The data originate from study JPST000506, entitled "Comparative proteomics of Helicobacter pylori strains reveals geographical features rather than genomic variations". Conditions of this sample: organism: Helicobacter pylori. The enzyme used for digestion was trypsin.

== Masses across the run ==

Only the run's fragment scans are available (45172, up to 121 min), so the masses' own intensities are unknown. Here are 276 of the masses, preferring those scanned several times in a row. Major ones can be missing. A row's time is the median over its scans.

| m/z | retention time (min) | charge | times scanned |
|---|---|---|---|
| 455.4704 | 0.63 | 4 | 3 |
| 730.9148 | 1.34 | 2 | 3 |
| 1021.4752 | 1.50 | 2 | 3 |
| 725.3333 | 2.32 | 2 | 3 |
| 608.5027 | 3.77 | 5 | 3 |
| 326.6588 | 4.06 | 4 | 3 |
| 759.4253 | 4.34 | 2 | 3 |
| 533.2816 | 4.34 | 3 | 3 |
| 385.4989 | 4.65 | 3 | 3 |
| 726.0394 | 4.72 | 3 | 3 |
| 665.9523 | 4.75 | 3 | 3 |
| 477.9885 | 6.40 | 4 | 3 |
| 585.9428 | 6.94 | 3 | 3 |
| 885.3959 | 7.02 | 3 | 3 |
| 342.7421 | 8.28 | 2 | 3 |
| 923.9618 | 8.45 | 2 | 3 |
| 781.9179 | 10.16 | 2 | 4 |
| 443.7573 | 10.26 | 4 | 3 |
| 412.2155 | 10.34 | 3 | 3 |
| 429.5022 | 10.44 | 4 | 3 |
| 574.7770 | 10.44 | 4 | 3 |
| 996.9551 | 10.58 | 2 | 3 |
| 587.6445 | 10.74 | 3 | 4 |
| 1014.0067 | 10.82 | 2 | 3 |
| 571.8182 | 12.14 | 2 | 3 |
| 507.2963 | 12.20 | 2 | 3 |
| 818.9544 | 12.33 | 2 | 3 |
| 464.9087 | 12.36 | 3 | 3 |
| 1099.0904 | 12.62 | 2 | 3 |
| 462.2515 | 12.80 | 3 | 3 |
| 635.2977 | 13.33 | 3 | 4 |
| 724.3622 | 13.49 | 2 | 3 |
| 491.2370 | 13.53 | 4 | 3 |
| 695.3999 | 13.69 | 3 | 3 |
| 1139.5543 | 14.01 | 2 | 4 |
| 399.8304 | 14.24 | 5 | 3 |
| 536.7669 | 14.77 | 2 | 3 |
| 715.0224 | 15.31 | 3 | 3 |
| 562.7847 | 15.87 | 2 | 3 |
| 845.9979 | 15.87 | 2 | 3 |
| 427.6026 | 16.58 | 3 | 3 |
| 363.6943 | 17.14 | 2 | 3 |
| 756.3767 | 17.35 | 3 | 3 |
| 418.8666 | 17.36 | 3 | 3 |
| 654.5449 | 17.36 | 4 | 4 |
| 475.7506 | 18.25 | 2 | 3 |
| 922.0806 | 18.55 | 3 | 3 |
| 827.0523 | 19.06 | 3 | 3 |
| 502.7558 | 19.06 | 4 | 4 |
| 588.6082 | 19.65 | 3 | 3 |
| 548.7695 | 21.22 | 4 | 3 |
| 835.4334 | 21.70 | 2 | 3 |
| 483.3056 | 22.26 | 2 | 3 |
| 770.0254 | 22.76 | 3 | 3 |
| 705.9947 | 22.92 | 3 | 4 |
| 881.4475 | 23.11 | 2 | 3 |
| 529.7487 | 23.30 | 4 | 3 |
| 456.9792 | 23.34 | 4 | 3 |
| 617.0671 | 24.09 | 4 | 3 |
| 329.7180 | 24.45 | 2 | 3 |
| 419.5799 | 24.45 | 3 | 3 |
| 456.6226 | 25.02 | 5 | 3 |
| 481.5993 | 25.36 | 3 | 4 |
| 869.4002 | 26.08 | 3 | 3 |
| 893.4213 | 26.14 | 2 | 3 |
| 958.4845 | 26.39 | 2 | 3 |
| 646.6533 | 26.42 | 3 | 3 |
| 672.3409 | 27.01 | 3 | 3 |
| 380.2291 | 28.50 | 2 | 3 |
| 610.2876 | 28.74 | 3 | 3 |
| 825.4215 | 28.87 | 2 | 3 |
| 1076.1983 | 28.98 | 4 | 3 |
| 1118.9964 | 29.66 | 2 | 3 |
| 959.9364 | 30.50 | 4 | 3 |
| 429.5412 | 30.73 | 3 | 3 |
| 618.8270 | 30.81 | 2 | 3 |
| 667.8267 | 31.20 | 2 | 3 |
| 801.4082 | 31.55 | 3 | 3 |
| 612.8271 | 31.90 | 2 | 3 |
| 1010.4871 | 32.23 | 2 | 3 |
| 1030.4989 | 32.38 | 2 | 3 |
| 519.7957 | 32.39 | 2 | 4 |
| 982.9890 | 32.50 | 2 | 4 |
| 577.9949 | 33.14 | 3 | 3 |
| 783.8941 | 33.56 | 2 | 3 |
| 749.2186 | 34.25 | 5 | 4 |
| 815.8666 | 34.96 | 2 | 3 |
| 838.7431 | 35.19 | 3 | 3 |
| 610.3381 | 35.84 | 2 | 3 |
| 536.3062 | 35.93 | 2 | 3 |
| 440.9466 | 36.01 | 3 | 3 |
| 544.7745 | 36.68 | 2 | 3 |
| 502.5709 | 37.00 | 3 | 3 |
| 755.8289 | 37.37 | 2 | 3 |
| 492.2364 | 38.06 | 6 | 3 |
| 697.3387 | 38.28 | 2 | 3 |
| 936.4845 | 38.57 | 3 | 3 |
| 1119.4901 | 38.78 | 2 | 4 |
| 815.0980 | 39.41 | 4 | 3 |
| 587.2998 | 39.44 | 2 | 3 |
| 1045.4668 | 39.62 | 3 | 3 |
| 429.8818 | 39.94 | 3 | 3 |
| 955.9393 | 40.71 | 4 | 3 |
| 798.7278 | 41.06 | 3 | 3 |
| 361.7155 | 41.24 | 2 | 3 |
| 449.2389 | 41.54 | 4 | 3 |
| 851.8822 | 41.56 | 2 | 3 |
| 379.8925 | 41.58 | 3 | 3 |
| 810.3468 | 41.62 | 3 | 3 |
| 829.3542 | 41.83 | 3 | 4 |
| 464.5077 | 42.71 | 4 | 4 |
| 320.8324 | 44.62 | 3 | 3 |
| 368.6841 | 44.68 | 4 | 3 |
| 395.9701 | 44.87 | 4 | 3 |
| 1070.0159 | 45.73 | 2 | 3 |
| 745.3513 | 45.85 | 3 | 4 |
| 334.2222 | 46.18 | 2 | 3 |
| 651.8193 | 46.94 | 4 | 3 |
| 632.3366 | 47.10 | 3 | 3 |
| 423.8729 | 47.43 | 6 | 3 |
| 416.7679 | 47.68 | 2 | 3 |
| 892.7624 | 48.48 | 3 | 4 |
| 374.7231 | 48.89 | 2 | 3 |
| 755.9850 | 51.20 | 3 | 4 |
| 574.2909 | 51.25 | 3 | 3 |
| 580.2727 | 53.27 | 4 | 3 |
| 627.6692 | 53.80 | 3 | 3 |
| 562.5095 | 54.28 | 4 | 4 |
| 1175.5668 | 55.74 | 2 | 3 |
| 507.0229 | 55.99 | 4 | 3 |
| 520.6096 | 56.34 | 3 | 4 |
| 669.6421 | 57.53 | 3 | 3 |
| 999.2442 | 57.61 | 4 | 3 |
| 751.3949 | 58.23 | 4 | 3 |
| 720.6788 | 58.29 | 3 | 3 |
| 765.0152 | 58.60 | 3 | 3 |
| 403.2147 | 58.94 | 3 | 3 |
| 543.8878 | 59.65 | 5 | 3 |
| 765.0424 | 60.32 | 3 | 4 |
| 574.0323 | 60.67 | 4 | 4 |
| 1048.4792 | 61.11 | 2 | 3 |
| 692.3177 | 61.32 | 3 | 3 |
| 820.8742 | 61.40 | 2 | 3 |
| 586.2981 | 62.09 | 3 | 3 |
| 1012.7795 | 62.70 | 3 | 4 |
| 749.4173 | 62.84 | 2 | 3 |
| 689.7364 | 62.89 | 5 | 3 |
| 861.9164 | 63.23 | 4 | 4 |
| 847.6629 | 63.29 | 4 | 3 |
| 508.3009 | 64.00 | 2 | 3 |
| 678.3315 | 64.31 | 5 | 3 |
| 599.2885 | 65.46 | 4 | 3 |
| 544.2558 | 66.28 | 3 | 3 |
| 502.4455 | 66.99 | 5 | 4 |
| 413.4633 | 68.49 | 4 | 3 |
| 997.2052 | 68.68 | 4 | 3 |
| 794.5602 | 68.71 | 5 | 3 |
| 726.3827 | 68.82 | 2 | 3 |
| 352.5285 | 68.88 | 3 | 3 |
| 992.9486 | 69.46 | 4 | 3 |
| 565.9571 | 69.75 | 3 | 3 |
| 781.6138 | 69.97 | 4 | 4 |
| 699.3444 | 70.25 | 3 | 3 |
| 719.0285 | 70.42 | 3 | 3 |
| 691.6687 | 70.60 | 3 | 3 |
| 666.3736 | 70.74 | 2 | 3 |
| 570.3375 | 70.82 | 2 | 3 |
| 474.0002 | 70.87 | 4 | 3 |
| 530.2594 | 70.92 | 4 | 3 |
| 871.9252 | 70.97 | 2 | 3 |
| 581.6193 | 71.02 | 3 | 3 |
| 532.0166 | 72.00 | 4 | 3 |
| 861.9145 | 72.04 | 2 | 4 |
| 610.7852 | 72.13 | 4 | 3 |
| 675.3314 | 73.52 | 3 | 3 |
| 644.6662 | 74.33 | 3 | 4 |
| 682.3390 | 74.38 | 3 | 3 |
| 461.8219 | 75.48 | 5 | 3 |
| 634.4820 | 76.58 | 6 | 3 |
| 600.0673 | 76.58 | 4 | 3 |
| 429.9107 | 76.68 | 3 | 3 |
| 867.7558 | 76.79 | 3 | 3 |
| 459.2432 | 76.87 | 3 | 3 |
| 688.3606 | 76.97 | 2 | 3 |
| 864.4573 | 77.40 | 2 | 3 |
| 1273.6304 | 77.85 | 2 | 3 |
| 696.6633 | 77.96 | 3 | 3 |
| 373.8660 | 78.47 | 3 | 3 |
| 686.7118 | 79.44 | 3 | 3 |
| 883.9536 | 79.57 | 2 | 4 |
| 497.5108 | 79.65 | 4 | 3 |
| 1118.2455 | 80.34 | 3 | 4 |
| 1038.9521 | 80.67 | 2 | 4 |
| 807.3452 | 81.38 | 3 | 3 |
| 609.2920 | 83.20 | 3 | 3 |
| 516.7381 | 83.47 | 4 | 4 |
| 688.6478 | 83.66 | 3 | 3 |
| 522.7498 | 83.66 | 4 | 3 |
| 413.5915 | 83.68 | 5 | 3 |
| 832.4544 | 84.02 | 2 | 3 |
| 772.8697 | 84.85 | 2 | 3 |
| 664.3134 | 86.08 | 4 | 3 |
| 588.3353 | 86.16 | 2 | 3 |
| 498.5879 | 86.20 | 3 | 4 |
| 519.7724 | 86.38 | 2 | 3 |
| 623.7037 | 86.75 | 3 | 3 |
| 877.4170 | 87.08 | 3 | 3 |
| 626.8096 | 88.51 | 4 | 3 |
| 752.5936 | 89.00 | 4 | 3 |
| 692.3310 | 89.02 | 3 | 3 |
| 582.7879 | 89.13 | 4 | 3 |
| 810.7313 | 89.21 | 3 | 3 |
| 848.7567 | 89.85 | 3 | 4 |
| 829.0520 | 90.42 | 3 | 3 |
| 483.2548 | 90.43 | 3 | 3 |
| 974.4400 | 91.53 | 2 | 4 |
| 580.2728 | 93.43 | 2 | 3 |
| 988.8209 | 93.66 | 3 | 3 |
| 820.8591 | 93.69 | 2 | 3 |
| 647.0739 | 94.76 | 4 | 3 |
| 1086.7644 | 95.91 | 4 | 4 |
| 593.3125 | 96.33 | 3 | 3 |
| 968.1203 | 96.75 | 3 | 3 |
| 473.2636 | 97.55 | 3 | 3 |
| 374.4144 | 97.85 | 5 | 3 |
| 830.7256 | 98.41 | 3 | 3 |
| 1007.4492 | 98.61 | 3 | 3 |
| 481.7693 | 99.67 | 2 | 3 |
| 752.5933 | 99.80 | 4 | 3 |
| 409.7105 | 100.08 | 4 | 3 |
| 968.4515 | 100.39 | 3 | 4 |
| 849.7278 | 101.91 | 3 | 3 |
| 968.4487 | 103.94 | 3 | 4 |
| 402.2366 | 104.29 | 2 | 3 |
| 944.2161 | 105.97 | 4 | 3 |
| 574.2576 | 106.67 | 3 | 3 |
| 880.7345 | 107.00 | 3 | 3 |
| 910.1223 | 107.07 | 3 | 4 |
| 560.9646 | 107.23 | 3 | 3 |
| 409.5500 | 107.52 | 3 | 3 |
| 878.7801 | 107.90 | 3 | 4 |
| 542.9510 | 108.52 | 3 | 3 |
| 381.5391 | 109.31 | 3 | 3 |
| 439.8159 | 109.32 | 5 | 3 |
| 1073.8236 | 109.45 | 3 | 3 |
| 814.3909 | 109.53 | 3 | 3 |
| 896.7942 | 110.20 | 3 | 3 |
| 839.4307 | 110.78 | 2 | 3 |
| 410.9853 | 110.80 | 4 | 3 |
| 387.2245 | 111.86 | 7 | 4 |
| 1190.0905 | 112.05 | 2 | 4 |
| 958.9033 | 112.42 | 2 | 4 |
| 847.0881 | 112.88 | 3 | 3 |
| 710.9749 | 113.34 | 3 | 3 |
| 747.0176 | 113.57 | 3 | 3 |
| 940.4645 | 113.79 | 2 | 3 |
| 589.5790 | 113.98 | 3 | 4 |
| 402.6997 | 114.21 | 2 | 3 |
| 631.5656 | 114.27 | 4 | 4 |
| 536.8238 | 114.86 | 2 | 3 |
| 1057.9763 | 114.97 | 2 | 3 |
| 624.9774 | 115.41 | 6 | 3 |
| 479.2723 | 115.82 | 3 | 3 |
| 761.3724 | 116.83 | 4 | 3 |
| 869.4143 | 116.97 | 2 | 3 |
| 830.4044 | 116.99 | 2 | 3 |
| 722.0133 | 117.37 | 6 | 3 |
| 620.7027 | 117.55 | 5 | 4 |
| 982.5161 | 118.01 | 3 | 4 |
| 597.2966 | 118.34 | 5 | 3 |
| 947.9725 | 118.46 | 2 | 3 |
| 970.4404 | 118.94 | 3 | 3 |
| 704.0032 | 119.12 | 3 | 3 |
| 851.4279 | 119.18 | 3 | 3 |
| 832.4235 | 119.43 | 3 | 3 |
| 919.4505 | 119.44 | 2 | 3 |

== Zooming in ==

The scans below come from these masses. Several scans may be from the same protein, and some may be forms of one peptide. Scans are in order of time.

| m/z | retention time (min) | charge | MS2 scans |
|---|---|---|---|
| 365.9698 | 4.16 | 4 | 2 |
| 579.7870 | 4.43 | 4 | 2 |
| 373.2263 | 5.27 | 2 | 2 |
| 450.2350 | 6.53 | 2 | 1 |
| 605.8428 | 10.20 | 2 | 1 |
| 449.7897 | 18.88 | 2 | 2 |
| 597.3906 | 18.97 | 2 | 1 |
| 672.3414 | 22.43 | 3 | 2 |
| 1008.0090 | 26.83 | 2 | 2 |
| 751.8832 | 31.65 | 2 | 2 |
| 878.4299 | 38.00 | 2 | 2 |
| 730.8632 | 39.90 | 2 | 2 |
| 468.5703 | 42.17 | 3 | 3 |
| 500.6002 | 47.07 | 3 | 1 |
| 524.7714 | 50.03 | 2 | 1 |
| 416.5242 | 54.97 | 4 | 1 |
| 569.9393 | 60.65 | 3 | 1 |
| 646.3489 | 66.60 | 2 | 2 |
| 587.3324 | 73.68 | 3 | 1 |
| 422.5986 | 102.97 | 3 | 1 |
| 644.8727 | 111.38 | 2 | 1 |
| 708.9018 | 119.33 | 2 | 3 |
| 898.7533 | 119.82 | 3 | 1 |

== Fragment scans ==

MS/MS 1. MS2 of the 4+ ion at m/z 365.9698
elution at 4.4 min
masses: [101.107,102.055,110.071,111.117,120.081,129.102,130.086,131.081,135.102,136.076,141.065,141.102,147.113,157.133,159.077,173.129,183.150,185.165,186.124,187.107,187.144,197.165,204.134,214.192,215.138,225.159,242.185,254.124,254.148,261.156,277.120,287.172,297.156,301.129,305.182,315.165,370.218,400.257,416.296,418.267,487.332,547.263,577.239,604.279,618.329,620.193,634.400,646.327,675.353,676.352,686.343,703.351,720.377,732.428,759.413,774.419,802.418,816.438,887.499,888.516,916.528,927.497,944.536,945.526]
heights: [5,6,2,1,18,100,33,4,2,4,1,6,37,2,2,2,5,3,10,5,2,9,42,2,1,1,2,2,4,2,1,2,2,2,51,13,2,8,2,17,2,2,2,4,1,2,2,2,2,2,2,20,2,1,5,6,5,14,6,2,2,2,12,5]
Explained peaks:
  147.113 y1
  204.134 y2
  305.182 y3
  418.267 y4
  242.185 b2
  887.499 b7
  944.536 b8
  129.102 y1-H2O
  130.086 y1-NH3
  186.124 y2-H2O
  187.107 y2-NH3
  287.172 y3-H2O
  400.257 y4-H2O
  225.159 b2-NH3
  927.497 b8-NH3
  101.107 a1
  214.192 a2
  916.528 a8
  131.081 int(TG-CO)
  141.065 int(TG-H2O)
  159.077 int(TG)
  187.144 int(LT-CO)
  215.138 int(LT)
  277.120 int(FE)
  370.218 int(VNR)
  547.263 int(NRFE)
  102.055 immonium E
  120.081 immonium F
  888.516 b7 isotope
  945.526 b8 isotope
Shortlist:
* KLVNRFEGVLTGK - high, 99%

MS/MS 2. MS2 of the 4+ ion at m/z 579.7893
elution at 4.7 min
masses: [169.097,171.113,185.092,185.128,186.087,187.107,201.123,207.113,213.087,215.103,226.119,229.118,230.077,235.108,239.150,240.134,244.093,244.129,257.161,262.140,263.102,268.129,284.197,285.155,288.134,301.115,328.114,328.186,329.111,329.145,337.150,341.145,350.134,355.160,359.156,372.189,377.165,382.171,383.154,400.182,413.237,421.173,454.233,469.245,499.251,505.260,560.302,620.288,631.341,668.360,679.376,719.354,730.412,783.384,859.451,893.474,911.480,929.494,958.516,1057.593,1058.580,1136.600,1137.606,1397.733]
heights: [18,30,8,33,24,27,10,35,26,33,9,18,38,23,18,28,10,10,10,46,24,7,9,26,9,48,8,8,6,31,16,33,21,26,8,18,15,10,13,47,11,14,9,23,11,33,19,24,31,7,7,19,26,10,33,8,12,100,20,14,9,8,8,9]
Explained peaks:
  262.140 y2
  377.165 y3
  505.260 y4
  620.288 y5
  719.354 y6
  929.494 y8
  1057.593 y9
  1397.733 y12
  215.103 b2
  329.145 b3
  400.182 b4
  499.251 b5
  244.129 y2-H2O
  359.156 y3-H2O
  911.480 y8-H2O
  382.171 b4-H2O
  383.154 b4-NH3
  187.107 a2
  372.189 a4
  285.155 int(NAV)
  301.115 int(DNA)
  328.114 int(DPD)
  328.186 int(IVD)
  341.145 int(PDQ)
  350.134 int(SFD)
  421.173 int(ASFD)
  469.245 int(PDQK)
  668.360 int(PIVDKD)
  679.376 int(PDQKPI)
  1058.580 y9 isotope
Shortlist:
* VDNAVASFDPDQKPIVDKDDK - high, 99%

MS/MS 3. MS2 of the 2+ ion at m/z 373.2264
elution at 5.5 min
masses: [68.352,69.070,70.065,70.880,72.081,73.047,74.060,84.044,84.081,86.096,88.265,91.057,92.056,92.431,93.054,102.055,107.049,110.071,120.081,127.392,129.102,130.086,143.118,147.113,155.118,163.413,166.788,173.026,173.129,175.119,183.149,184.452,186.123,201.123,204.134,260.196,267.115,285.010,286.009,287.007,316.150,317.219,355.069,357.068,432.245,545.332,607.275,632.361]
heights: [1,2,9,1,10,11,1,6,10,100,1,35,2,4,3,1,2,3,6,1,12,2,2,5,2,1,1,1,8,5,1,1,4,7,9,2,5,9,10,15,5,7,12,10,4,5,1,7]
Explained peaks:
  147.113 y1
  204.134 y2
  317.219 y3
  432.245 y4
  545.332 y5
  632.361 y6
  201.123 b2
  129.102 y1-H2O
  130.086 y1-NH3
  186.123 y2-H2O
  173.129 a2
  316.150 int(SLD)
  84.081 immonium K-NH3
  86.096 immonium L/I
Shortlist:
* LSLDLGK - fairly high, 95%

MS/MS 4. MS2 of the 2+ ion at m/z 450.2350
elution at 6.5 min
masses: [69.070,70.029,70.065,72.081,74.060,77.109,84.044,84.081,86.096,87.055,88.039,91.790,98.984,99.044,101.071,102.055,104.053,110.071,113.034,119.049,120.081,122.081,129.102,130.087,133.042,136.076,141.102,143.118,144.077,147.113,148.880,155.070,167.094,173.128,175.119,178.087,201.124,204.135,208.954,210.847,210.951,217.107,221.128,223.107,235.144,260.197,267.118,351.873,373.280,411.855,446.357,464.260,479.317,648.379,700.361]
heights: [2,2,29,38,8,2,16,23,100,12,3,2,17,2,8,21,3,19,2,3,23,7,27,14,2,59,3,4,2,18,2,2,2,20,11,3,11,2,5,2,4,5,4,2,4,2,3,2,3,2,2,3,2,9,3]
Explained peaks: none
Shortlist: no confident match

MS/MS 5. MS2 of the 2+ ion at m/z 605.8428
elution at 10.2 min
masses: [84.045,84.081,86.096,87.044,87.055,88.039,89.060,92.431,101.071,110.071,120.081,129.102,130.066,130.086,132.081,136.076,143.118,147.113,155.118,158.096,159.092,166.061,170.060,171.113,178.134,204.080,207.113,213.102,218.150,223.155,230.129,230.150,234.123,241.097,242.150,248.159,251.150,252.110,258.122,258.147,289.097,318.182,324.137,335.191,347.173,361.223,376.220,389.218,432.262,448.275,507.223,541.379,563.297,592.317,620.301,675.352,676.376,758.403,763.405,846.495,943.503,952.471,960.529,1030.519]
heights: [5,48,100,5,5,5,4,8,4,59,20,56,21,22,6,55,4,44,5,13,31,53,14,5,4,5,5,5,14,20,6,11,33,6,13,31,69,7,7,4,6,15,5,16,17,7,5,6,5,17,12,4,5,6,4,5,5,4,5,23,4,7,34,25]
Explained peaks:
  147.113 y1
  248.159 y2
  335.191 y3
  448.275 y4
  563.297 y5
  676.376 y6
  846.495 y8
  960.529 y9
  251.150 b2
  763.405 b7
  129.102 y1-H2O
  130.086 y1-NH3
  230.150 y2-H2O
  943.503 y9-NH3
  223.155 a2
  143.118 int(GL-CO)
  171.113 int(GL)
  252.110 int(HN)
  84.081 immonium K-NH3
  86.096 immonium L/I
  87.055 immonium N
  88.039 immonium D
  110.071 immonium H
Shortlist:
* IHNGLLDLSTK - high, 99%

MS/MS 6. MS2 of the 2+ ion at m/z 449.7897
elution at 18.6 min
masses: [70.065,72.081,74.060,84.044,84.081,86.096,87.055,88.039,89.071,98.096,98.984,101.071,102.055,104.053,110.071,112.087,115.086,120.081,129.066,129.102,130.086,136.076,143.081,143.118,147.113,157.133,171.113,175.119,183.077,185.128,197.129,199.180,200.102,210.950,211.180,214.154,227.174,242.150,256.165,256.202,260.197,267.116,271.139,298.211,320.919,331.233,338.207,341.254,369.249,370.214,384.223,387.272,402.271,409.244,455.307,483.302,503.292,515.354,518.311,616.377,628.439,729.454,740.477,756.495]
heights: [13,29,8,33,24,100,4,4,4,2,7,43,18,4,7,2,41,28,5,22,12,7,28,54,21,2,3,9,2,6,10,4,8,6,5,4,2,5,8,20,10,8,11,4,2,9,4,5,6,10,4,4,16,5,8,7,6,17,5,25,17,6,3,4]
Explained peaks:
  147.113 y1
  260.197 y2
  331.233 y3
  402.271 y4
  515.354 y5
  628.439 y6
  756.495 y7
  143.081 b2
  271.139 b3
  384.223 b4
  129.102 y1-H2O
  130.086 y1-NH3
  115.086 a2
  256.165 int(LAA)
  298.211 int(ILA)
  369.249 int(ILAA)
  84.044 immonium Q-NH3
  84.081 immonium K-NH3
  86.096 immonium L/I
  101.071 immonium Q
Shortlist:
* AAQILAALK - high, 99%

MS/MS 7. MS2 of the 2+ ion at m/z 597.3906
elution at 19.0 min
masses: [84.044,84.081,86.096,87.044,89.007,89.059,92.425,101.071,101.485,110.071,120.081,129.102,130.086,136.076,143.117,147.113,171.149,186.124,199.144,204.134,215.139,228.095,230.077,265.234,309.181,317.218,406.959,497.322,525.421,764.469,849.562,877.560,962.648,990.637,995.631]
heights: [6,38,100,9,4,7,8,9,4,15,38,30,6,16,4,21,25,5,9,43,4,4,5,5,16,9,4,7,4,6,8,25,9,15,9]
Explained peaks:
  147.113 y1
  204.134 y2
  317.218 y3
  995.631 y10
  199.144 b2
  497.322 b5
  764.469 b8
  877.560 b9
  990.637 b10
  129.102 y1-H2O
  130.086 y1-NH3
  186.124 y2-H2O
  171.149 a2
  849.562 a9
  962.648 a10
  84.081 immonium K-NH3
  86.096 immonium L/I
Shortlist:
* VVAARPGLIIGK - high, 99%

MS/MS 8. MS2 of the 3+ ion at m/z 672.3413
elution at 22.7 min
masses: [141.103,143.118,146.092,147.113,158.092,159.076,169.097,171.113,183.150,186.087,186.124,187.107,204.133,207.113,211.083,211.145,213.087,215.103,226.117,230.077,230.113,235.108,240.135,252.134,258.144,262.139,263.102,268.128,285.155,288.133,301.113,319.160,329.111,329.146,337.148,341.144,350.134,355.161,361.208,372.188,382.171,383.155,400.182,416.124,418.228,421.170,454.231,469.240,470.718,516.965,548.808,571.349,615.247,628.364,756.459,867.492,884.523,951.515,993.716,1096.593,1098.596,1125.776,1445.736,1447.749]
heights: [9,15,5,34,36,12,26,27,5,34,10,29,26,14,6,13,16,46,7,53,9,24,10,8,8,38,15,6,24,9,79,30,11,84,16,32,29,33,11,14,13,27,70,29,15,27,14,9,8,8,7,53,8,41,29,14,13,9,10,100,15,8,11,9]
Compared with scan 2, this peptide measures about 301.13 Da lighter. Recurring here: scan 2's b2, b3 and b4. Moved by the same mass: that scan's y4 to 204.133 (y1 here), y5 to 319.160 (y2 here), y6 to 418.228 (y3 here), y8 to 628.364 (y5 here), y9 to 756.459 (y6 here).
Explained peaks:
  204.133 y1
  319.160 y2
  418.228 y3
  628.364 y5
  756.459 y6
  884.523 y7
  1096.593 y9
  548.808 y9++
  1445.736 y12
  215.103 b2
  329.146 b3
  400.182 b4
  186.124 y1-H2O
  867.492 y7-NH3
  382.171 b4-H2O
  383.155 b4-NH3
  187.107 a2
  372.188 a4
  240.135 int(VAS-H2O)
  258.144 int(VAS)
  285.155 int(NAV)
  301.113 int(DNA)
  341.144 int(PDQ)
  350.134 int(SFD)
  421.170 int(ASFD)
  469.240 int(PDQK)
Shortlist:
* VDNAVASFDPDQKPIVDK[+57.0215] - low, 55%
* VDNAVASFDPDQKPIVD[+57.0215]K - very low, 10%
* VDNAVASFDPDQK[+57.0215]PIVDK - very low, 5%
* anything else - very low, 30%
The fragments leave the site open.

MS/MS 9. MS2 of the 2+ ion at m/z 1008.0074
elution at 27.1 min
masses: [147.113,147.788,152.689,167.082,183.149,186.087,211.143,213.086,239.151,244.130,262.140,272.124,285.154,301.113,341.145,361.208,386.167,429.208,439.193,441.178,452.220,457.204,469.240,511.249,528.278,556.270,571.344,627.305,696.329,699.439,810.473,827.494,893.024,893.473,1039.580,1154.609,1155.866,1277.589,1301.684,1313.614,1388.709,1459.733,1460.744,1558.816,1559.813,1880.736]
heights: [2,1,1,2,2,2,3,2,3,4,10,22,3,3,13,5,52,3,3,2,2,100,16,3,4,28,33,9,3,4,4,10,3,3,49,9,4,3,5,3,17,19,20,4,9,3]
Explained peaks:
  147.113 y1
  262.140 y2
  361.208 y3
  571.344 y5
  699.439 y6
  827.494 y7
  1039.580 y9
  1154.609 y10
  1301.684 y11
  1388.709 y12
  1459.733 y13
  1558.816 y14
  272.124 b2
  386.167 b3
  457.204 b4
  556.270 b5
  627.305 b6
  810.473 y7-NH3
  439.193 b4-H2O
  696.329 b7-H2O
  244.130 a2
  429.208 a4
  528.278 a5
  183.149 int(PI-CO)
  186.087 int(NA)
  211.143 int(PI)
  213.086 int(DP)
  285.154 int(NAV)
  301.113 int(DNA)
  341.145 int(PDQ)
  469.240 int(PDQK)
  1460.744 y13 isotope
Shortlist:
* [+57.0215]-VDNAVASFDPDQKPIVDK - medium, 70%
* anything else - very low, 30%

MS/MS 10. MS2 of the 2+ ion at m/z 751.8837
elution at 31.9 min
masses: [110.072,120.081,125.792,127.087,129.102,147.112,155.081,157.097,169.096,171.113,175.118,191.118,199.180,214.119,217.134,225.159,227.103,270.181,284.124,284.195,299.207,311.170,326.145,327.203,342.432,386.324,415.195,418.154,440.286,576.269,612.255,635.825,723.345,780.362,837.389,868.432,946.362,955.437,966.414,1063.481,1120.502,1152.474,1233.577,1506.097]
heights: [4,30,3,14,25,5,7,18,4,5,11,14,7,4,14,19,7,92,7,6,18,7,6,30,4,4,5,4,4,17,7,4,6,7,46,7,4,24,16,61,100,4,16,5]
Explained peaks:
  175.118 y1
  576.269 y5
  723.345 y6
  780.362 y7
  837.389 y8
  966.414 y9
  1063.481 y10
  1120.502 y11
  1233.577 y12
  157.097 b2
  270.181 b3
  440.286 b5
  415.195 y3-NH3
  129.102 a2
  127.087 int(GP-CO)
  155.081 int(GP)
  171.113 int(IG)
  227.103 int(PE)
  284.124 int(GPE)
  284.195 int(IIG)
  120.081 immonium F
Shortlist:
* GVIIGPEGGFSGQER - high, 99%

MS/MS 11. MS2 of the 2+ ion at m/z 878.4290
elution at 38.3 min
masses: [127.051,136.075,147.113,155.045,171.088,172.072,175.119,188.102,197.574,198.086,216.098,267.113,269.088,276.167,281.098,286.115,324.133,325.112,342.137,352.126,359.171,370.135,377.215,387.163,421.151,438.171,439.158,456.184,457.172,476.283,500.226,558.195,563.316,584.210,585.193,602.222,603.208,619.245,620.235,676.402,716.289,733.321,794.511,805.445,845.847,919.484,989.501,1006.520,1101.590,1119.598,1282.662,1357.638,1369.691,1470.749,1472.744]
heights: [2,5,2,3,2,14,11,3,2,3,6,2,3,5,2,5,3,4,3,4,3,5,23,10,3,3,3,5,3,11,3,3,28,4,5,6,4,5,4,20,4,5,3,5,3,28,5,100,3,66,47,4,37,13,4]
Explained peaks:
  175.119 y1
  276.167 y2
  377.215 y3
  476.283 y4
  563.316 y5
  676.402 y6
  805.445 y7
  919.484 y8
  1006.520 y9
  1119.598 y10
  1282.662 y11
  1369.691 y12
  1470.749 y13
  172.072 b2
  286.115 b3
  387.163 b4
  1101.590 y10-H2O
  155.045 b2-NH3
  269.088 b3-NH3
  370.135 b4-NH3
  456.184 b5-H2O
  457.172 b5-NH3
  619.245 b6-H2O
  620.235 b6-NH3
  733.321 b7-NH3
  359.171 a4
  188.102 int(NT-CO)
  198.086 int(NT-H2O)
  216.098 int(NT)
  136.075 immonium Y
Shortlist:
* GNNTSYISNEISVTTR - high, 99%

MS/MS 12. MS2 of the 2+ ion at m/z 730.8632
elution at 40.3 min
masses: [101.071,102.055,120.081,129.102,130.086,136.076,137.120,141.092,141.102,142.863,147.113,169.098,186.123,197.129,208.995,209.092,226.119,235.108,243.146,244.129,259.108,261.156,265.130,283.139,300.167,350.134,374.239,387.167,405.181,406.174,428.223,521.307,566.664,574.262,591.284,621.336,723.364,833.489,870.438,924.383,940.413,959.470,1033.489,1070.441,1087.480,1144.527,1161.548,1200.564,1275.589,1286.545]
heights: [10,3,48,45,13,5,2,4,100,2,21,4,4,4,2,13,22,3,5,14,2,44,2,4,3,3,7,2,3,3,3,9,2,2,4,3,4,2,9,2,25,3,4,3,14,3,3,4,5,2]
Explained peaks:
  147.113 y1
  261.156 y2
  374.239 y3
  521.307 y4
  723.364 y6
  870.438 y7
  1033.489 y8
  1161.548 y9
  1275.589 y10
  186.123 b1
  300.167 b2
  428.223 b3
  591.284 b4
  940.413 b7
  1087.480 b8
  1200.564 b9
  129.102 y1-H2O
  130.086 y1-NH3
  243.146 y2-H2O
  244.129 y2-NH3
  1144.527 y9-NH3
  283.139 b2-NH3
  574.262 b4-NH3
  1070.441 b8-NH3
  235.108 int(FS)
  350.134 int(FSD)
  406.174 int(NQY)
  101.071 immonium Q
  120.081 immonium F
  136.076 immonium Y
Shortlist:
* [+57.0215]-KNQYFSDFINK - medium, 65%
* K[+57.0215]NQYFSDFINK - very low, 25%
The fragments leave the site open.

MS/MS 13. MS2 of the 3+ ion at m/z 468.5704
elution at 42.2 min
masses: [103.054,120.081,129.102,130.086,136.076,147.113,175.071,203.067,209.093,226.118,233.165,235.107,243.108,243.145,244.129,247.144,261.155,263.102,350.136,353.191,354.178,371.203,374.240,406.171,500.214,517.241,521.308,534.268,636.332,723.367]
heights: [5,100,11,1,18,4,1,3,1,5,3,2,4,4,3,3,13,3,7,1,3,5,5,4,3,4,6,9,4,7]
Explained peaks:
  147.113 y1
  261.155 y2
  374.240 y3
  521.308 y4
  636.332 y5
  723.367 y6
  243.145 b2
  371.203 b3
  534.268 b4
  129.102 y1-H2O
  130.086 y1-NH3
  244.129 y2-NH3
  226.118 b2-NH3
  353.191 b3-H2O
  354.178 b3-NH3
  175.071 int(SD-CO)
  203.067 int(SD)
  235.107 int(FS)
  243.108 int(NQ)
  263.102 int(DF)
  350.136 int(FSD)
  406.171 int(NQY)
  120.081 immonium F
  136.076 immonium Y
Shortlist:
* KNQYFSDFINK - high, 99%

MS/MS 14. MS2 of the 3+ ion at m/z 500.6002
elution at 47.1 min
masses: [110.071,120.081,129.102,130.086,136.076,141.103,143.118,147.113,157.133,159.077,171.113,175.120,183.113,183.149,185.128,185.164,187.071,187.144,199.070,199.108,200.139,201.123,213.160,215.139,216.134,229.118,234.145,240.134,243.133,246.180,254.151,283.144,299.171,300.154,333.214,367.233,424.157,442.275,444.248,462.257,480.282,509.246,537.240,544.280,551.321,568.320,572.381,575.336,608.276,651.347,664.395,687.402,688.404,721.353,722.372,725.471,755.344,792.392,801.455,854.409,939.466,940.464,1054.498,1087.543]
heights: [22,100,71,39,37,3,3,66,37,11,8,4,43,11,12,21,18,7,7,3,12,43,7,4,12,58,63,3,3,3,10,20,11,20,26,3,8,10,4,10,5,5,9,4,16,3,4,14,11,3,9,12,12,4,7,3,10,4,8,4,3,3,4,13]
Explained peaks:
  147.113 y1
  234.145 y2
  333.214 y3
  480.282 y4
  551.321 y5
  664.395 y6
  801.455 y7
  1087.543 y10
  544.280 y10++
  229.118 b2
  300.154 b3
  129.102 y1-H2O
  130.086 y1-NH3
  216.134 y2-H2O
  201.123 a2
  143.118 int(LG-CO)
  157.133 int(AL-CO)
  159.077 int(DA-CO)
  171.113 int(LG)
  185.128 int(AL)
  187.071 int(DA)
  424.157 int(GNDH)
  110.071 immonium H
  120.081 immonium F
Shortlist:
* LDALGNDHIAFVSK - high, 99%

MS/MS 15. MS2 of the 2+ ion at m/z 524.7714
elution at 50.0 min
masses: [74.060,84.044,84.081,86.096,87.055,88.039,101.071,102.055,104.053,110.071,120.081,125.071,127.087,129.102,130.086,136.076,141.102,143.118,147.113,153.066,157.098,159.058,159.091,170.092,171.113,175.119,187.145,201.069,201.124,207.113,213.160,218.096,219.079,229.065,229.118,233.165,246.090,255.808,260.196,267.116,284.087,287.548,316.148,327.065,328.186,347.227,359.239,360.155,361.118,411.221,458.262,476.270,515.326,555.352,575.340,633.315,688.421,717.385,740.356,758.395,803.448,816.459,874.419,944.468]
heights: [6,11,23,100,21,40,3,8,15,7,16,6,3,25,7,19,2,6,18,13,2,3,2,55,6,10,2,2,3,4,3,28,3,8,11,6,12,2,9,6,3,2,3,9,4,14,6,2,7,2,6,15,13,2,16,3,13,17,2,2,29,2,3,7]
Explained peaks:
  147.113 y1
  260.196 y2
  347.227 y3
  476.270 y4
  575.340 y5
  688.421 y6
  803.448 y7
  246.090 b2
  361.118 b3
  129.102 y1-H2O
  130.086 y1-NH3
  458.262 y4-H2O
  229.065 b2-NH3
  87.055 a1
  218.096 a2
  201.124 int(SL)
  213.160 int(LV)
  229.118 int(DL)
  316.148 int(VES)
  328.186 int(DLV)
  360.155 int(MDL)
  84.044 immonium E-H2O
  84.081 immonium K-NH3
  86.096 immonium L/I
  88.039 immonium D
  102.055 immonium E
  104.053 immonium M
Shortlist:
* NMDLVESLK - high, 99%

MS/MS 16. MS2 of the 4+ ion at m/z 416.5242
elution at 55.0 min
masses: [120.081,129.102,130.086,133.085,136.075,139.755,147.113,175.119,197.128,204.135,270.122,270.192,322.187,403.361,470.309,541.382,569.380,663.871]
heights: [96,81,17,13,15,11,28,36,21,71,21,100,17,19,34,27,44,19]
Explained peaks:
  147.113 y1
  204.135 y2
  270.192 b2
  470.309 b4
  569.380 b5
  129.102 y1-H2O
  130.086 y1-NH3
  541.382 a5
Shortlist:
* LRVTVVAARPGLIIGK - fairly high, 90%

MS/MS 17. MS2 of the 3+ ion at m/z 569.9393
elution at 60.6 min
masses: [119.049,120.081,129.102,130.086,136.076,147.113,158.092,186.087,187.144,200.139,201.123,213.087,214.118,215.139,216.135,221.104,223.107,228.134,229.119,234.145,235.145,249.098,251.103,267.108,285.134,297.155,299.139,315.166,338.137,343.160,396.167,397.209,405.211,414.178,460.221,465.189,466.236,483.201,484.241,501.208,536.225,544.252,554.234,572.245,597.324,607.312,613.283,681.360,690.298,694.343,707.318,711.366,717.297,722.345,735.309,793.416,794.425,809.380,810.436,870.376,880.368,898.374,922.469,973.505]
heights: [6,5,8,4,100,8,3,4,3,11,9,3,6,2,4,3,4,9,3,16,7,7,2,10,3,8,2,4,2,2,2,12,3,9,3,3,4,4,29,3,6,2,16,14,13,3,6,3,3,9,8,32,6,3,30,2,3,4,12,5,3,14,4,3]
Explained peaks:
  147.113 y1
  234.145 y2
  397.209 y3
  484.241 y4
  597.324 y5
  711.366 y6
  810.436 y7
  973.505 y8
  267.108 b2
  414.178 b3
  501.208 b4
  572.245 b5
  735.309 b6
  898.374 b7
  129.102 y1-H2O
  130.086 y1-NH3
  216.135 y2-H2O
  466.236 y4-H2O
  694.343 y6-NH3
  793.416 y7-NH3
  249.098 b2-H2O
  396.167 b3-H2O
  483.201 b4-H2O
  554.234 b5-H2O
  717.297 b6-H2O
  880.368 b7-H2O
  544.252 a5
  707.318 a6
  870.376 a7
  200.139 int(NI-CO)
  201.123 int(IS)
  214.118 int(VN)
  223.107 int(SY-CO)
  228.134 int(NI)
  251.103 int(SY)
  285.134 int(HF)
  297.155 int(NIS-H2O)
  315.166 int(NIS)
  338.137 int(SYS)
  120.081 immonium F
  136.076 immonium Y
Shortlist:
* EHFSAYYVNISYSK - high, 99%

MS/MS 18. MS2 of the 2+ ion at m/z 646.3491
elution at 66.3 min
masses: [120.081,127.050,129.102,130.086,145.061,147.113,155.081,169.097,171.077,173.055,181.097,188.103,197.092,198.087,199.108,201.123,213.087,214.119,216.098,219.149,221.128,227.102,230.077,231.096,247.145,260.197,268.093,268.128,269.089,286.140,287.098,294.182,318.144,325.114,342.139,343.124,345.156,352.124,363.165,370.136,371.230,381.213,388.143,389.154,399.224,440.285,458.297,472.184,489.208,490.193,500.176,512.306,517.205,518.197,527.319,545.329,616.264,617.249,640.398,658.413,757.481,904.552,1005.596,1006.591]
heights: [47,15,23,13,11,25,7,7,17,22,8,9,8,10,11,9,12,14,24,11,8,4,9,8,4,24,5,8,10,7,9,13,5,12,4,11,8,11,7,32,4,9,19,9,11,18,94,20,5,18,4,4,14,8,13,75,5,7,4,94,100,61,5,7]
Explained peaks:
  147.113 y1
  260.197 y2
  458.297 y4
  545.329 y5
  658.413 y6
  757.481 y7
  904.552 y8
  1005.596 y9
  173.055 b2
  287.098 b3
  388.143 b4
  129.102 y1-H2O
  130.086 y1-NH3
  440.285 y4-H2O
  527.319 y5-H2O
  640.398 y6-H2O
  269.089 b3-H2O
  370.136 b4-H2O
  517.205 b5-H2O
  145.061 a2
  181.097 int(PT-H2O)
  188.103 int(NT-CO)
  198.087 int(NT-H2O)
  199.108 int(PT)
  201.123 int(LS)
  216.098 int(NT)
  219.149 int(FV-CO)
  230.077 int(DN)
  247.145 int(FV)
  268.128 int(SPT-H2O)
  286.140 int(SPT)
  345.156 int(NTF-H2O)
  363.165 int(NTF)
  399.224 int(LSPT)
  120.081 immonium F
Shortlist:
* GDNTFVLSPTLK - high, 99%

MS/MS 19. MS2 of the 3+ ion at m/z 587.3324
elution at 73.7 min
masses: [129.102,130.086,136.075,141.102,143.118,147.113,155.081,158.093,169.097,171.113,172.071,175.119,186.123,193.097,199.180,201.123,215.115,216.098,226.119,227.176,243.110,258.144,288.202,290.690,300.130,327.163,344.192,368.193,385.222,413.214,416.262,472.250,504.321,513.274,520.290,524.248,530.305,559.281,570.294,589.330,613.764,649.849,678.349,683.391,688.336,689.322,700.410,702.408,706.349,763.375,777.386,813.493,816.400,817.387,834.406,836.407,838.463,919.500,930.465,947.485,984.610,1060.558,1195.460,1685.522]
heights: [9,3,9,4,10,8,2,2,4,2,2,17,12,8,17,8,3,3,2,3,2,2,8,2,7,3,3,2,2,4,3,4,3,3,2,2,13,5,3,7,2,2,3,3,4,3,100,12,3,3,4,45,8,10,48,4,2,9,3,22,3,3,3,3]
Explained peaks:
  175.119 y1
  288.202 y2
  416.262 y3
  530.305 y4
  700.410 y6
  813.493 y7
  216.098 b2
  344.192 b3
  472.250 b4
  559.281 b5
  706.349 b6
  777.386 b7
  834.406 b8
  947.485 b9
  158.093 y1-NH3
  513.274 y4-NH3
  570.294 y5-NH3
  683.391 y6-NH3
  327.163 b3-NH3
  688.336 b6-H2O
  689.322 b6-NH3
  816.400 b8-H2O
  817.387 b8-NH3
  930.465 b9-NH3
  678.349 a6
  919.500 a9
  143.118 int(GI-CO)
  171.113 int(GI)
  172.071 int(GN)
  199.180 int(II-CO)
  215.115 int(NQ-CO)
  227.176 int(II)
  243.110 int(NQ)
  300.130 int(GNQ)
  413.214 int(IGNQ)
Shortlist:
* [+57.0215]-SAKQSFAGIIIGNQIR - medium, 75%
* anything else - very low, 25%

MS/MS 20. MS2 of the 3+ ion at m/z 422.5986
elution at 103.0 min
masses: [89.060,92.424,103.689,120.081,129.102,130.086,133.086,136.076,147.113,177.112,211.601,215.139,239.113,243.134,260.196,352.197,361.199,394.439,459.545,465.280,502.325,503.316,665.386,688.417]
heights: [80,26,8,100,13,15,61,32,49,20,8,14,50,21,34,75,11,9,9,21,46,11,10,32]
Explained peaks:
  147.113 y1
  260.196 y2
  502.325 y4
  688.417 y6
  239.113 b2
  352.197 b3
  465.280 b4
  665.386 b6
  129.102 y1-H2O
  130.086 y1-NH3
  215.139 int(IE-CO)
  243.134 int(IE)
Shortlist:
* THLILSVIEIK - high, 99%

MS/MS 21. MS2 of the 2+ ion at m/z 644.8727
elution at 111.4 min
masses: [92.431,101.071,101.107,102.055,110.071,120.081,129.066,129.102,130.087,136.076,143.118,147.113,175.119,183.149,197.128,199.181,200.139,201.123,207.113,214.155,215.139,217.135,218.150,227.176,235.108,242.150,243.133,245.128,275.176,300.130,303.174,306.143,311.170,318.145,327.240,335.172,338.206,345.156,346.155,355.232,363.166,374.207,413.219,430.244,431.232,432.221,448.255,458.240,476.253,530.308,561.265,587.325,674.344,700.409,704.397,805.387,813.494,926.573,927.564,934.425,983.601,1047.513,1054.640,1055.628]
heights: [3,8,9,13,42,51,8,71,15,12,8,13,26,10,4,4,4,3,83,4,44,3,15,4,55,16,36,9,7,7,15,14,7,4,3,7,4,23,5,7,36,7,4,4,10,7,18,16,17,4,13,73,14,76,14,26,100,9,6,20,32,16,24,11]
Explained peaks:
  175.119 y1
  530.308 y4
  587.325 y5
  700.409 y6
  813.494 y7
  926.573 y8
  983.601 y9
  1054.640 y10
  235.108 b2
  306.143 b3
  363.166 b4
  476.253 b5
  345.156 b4-H2O
  458.240 b5-H2O
  207.113 a2
  335.172 a4
  448.255 a5
  129.066 int(AG)
  199.181 int(II-CO)
  214.155 int(QI-CO)
  227.176 int(II)
  242.150 int(QI)
  300.130 int(GNQ)
  355.232 int(AGII)
  413.219 int(IGNQ)
  101.071 immonium Q
  120.081 immonium F
  346.155 b4-H2O isotope
  927.564 y8 isotope
  1055.628 y10 isotope
Shortlist:
* SFAGIIIGNQIR - high, 99%

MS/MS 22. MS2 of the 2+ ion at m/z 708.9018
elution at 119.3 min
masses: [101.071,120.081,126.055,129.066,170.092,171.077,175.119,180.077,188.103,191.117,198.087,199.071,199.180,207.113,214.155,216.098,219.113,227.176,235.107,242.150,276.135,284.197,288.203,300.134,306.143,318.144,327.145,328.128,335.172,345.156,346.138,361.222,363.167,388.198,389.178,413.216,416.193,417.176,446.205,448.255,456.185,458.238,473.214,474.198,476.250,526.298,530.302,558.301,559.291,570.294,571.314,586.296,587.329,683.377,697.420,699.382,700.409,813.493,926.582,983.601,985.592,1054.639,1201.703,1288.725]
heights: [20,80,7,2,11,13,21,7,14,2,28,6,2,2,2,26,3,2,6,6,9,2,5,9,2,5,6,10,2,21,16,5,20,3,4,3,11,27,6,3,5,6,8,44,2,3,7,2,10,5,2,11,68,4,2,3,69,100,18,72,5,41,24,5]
Compared with scan 21, this peptide measures about 128.06 Da heavier. Recurring here: that scan's y1, y4, y5, y6, y7, y8, y9 and y10. Moved by the same mass: scan 21's b2 to 363.167 (b3 here).
Explained peaks:
  175.119 y1
  288.203 y2
  530.302 y4
  587.329 y5
  700.409 y6
  813.493 y7
  926.582 y8
  983.601 y9
  1054.639 y10
  1201.703 y11
  1288.725 y12
  216.098 b2
  363.167 b3
  570.294 y5-NH3
  683.377 y6-NH3
  198.087 b2-H2O
  199.071 b2-NH3
  345.156 b3-H2O
  346.138 b3-NH3
  416.193 b4-H2O
  417.176 b4-NH3
  473.214 b5-H2O
  474.198 b5-NH3
  586.296 b6-H2O
  699.382 b7-H2O
  101.071 a1
  188.103 a2
  335.172 a3
  129.066 int(AG)
  191.117 int(FA-CO)
  199.180 int(II-CO)
  207.113 int(SF-CO)
  214.155 int(QI-CO)
  219.113 int(FA)
  227.176 int(II)
  235.107 int(SF)
  242.150 int(QI)
  276.135 int(FAG)
  284.197 int(GII)
  300.134 int(GNQ)
  306.143 int(SFA)
  413.216 int(IGNQ)
  120.081 immonium F
Shortlist:
* QSFAGIIIGNQIR - high, 99%

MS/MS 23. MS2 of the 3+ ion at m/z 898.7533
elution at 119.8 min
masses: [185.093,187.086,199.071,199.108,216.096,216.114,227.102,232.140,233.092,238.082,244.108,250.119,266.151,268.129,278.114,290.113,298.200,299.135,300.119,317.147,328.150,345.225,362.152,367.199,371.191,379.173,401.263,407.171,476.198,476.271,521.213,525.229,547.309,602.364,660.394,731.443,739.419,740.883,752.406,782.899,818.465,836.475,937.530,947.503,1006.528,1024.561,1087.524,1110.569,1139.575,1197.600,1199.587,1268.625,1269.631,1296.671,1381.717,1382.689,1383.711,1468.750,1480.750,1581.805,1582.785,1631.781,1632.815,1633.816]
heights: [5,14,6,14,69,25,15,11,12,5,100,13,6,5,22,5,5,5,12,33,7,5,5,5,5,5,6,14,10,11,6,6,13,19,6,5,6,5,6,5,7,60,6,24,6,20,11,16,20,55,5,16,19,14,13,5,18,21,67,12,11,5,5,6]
Explained peaks:
  232.140 y2
  345.225 y3
  602.364 y6
  739.419 y7
  836.475 y8
  937.530 y9
  1024.561 y10
  1139.575 y11
  1268.625 y12
  1381.717 y13
  1468.750 y14
  1631.781 y15
  1087.524 y20++
  244.108 b2
  407.171 b3
  521.213 b4
  818.465 y8-H2O
  1006.528 y10-H2O
  216.114 a2
  379.173 a3
  299.135 int(TNT-H2O)
  317.147 int(TNT)
  328.150 int(PET)
  1269.631 y12 isotope
Shortlist:
* GWYNPETNTYSLEDSTPHGSLLGR - high, 99%

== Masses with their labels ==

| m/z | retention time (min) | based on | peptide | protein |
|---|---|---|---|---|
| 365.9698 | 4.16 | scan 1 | KLVNRFEGVLTGK | gdhA |
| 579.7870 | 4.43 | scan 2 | VDNAVASFDPDQKPIVDKDDK | cagA (or a close relative) |
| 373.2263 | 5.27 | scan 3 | LSLDLGK | cagA |
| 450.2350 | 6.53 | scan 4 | unknown | - |
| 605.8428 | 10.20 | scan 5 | IHNGLLDLSTK | a variant or close relative of Outer membrane protein (A0ABD7CDV8) |
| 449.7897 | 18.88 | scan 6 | AAQILAALK | D-lactate dehydrogenase (cytochrome) (A0ABD7CDB4) |
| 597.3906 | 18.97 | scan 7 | VVAARPGLIIGK | rpsC |
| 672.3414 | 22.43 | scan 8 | VDNAVASFDPDQKPIVDK[+57.0215] (uncertain) | cagA, if the peptide is right |
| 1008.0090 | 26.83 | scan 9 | [+57.0215]-VDNAVASFDPDQKPIVDK (uncertain) | cagA, if the peptide is right |
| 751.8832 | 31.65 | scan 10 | GVIIGPEGGFSGQER | Ribosomal RNA small subunit methyltransferase E (A0A7K1P1K3) |
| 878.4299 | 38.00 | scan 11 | GNNTSYISNEISVTTR | hofG |
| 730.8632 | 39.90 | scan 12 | [+57.0215]-KNQYFSDFINK (site uncertain) | cagA |
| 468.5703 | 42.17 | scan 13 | KNQYFSDFINK | cagA |
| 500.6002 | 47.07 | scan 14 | LDALGNDHIAFVSK | cagA |
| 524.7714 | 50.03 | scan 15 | NMDLVESLK | cag11 |
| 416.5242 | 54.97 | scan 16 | LRVTVVAARPGLIIGK | rpsC |
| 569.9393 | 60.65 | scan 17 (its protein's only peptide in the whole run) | EHFSAYYVNISYSK | Thiol:disulfide interchange protein (A0AB73QTF5) (rests on one peptide) |
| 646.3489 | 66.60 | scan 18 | GDNTFVLSPTLK | crdA |
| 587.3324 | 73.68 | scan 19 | [+57.0215]-SAKQSFAGIIIGNQIR (uncertain) | cagA, if the peptide is right |
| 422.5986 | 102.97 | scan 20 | THLILSVIEIK | Ribosomal RNA small subunit methyltransferase E (A0A7K1P1K3) |
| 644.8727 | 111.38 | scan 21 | SFAGIIIGNQIR | cagA |
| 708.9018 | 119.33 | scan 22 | QSFAGIIIGNQIR | cagA |
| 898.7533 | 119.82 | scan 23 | GWYNPETNTYSLEDSTPHGSLLGR | hofG |

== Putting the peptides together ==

- Scans 2, 3, 12, 13, 14, 21 and 22: 6 peptides of Cag pathogenicity island protein (cagA, Q9RF16). These scans cover residues 33-53, 80-90, 166-178, 437-450 and 814-820 of its 1173 residues. 1 of the peptides could also come from a close relative. Scans 8, 9 and 19 may belong here too.
- Scans 7 and 16: 2 peptides of Small ribosomal subunit protein uS3 (rpsC, Q9ZJR9). These scans cover residues 64-79 of its 234 residues.
- Scans 10 and 20: 2 peptides of Ribosomal RNA small subunit methyltransferase E (F7218_06850, A0A7K1P1K3). These scans cover residues 77-87 and 180-194 of its 226 residues.
- Scans 11 and 23: 2 peptides of Outer membrane beta-barrel protein HofG (hofG, A0A7Z6SRQ3). These scans cover residues 303-326 and 367-382 of its 514 residues.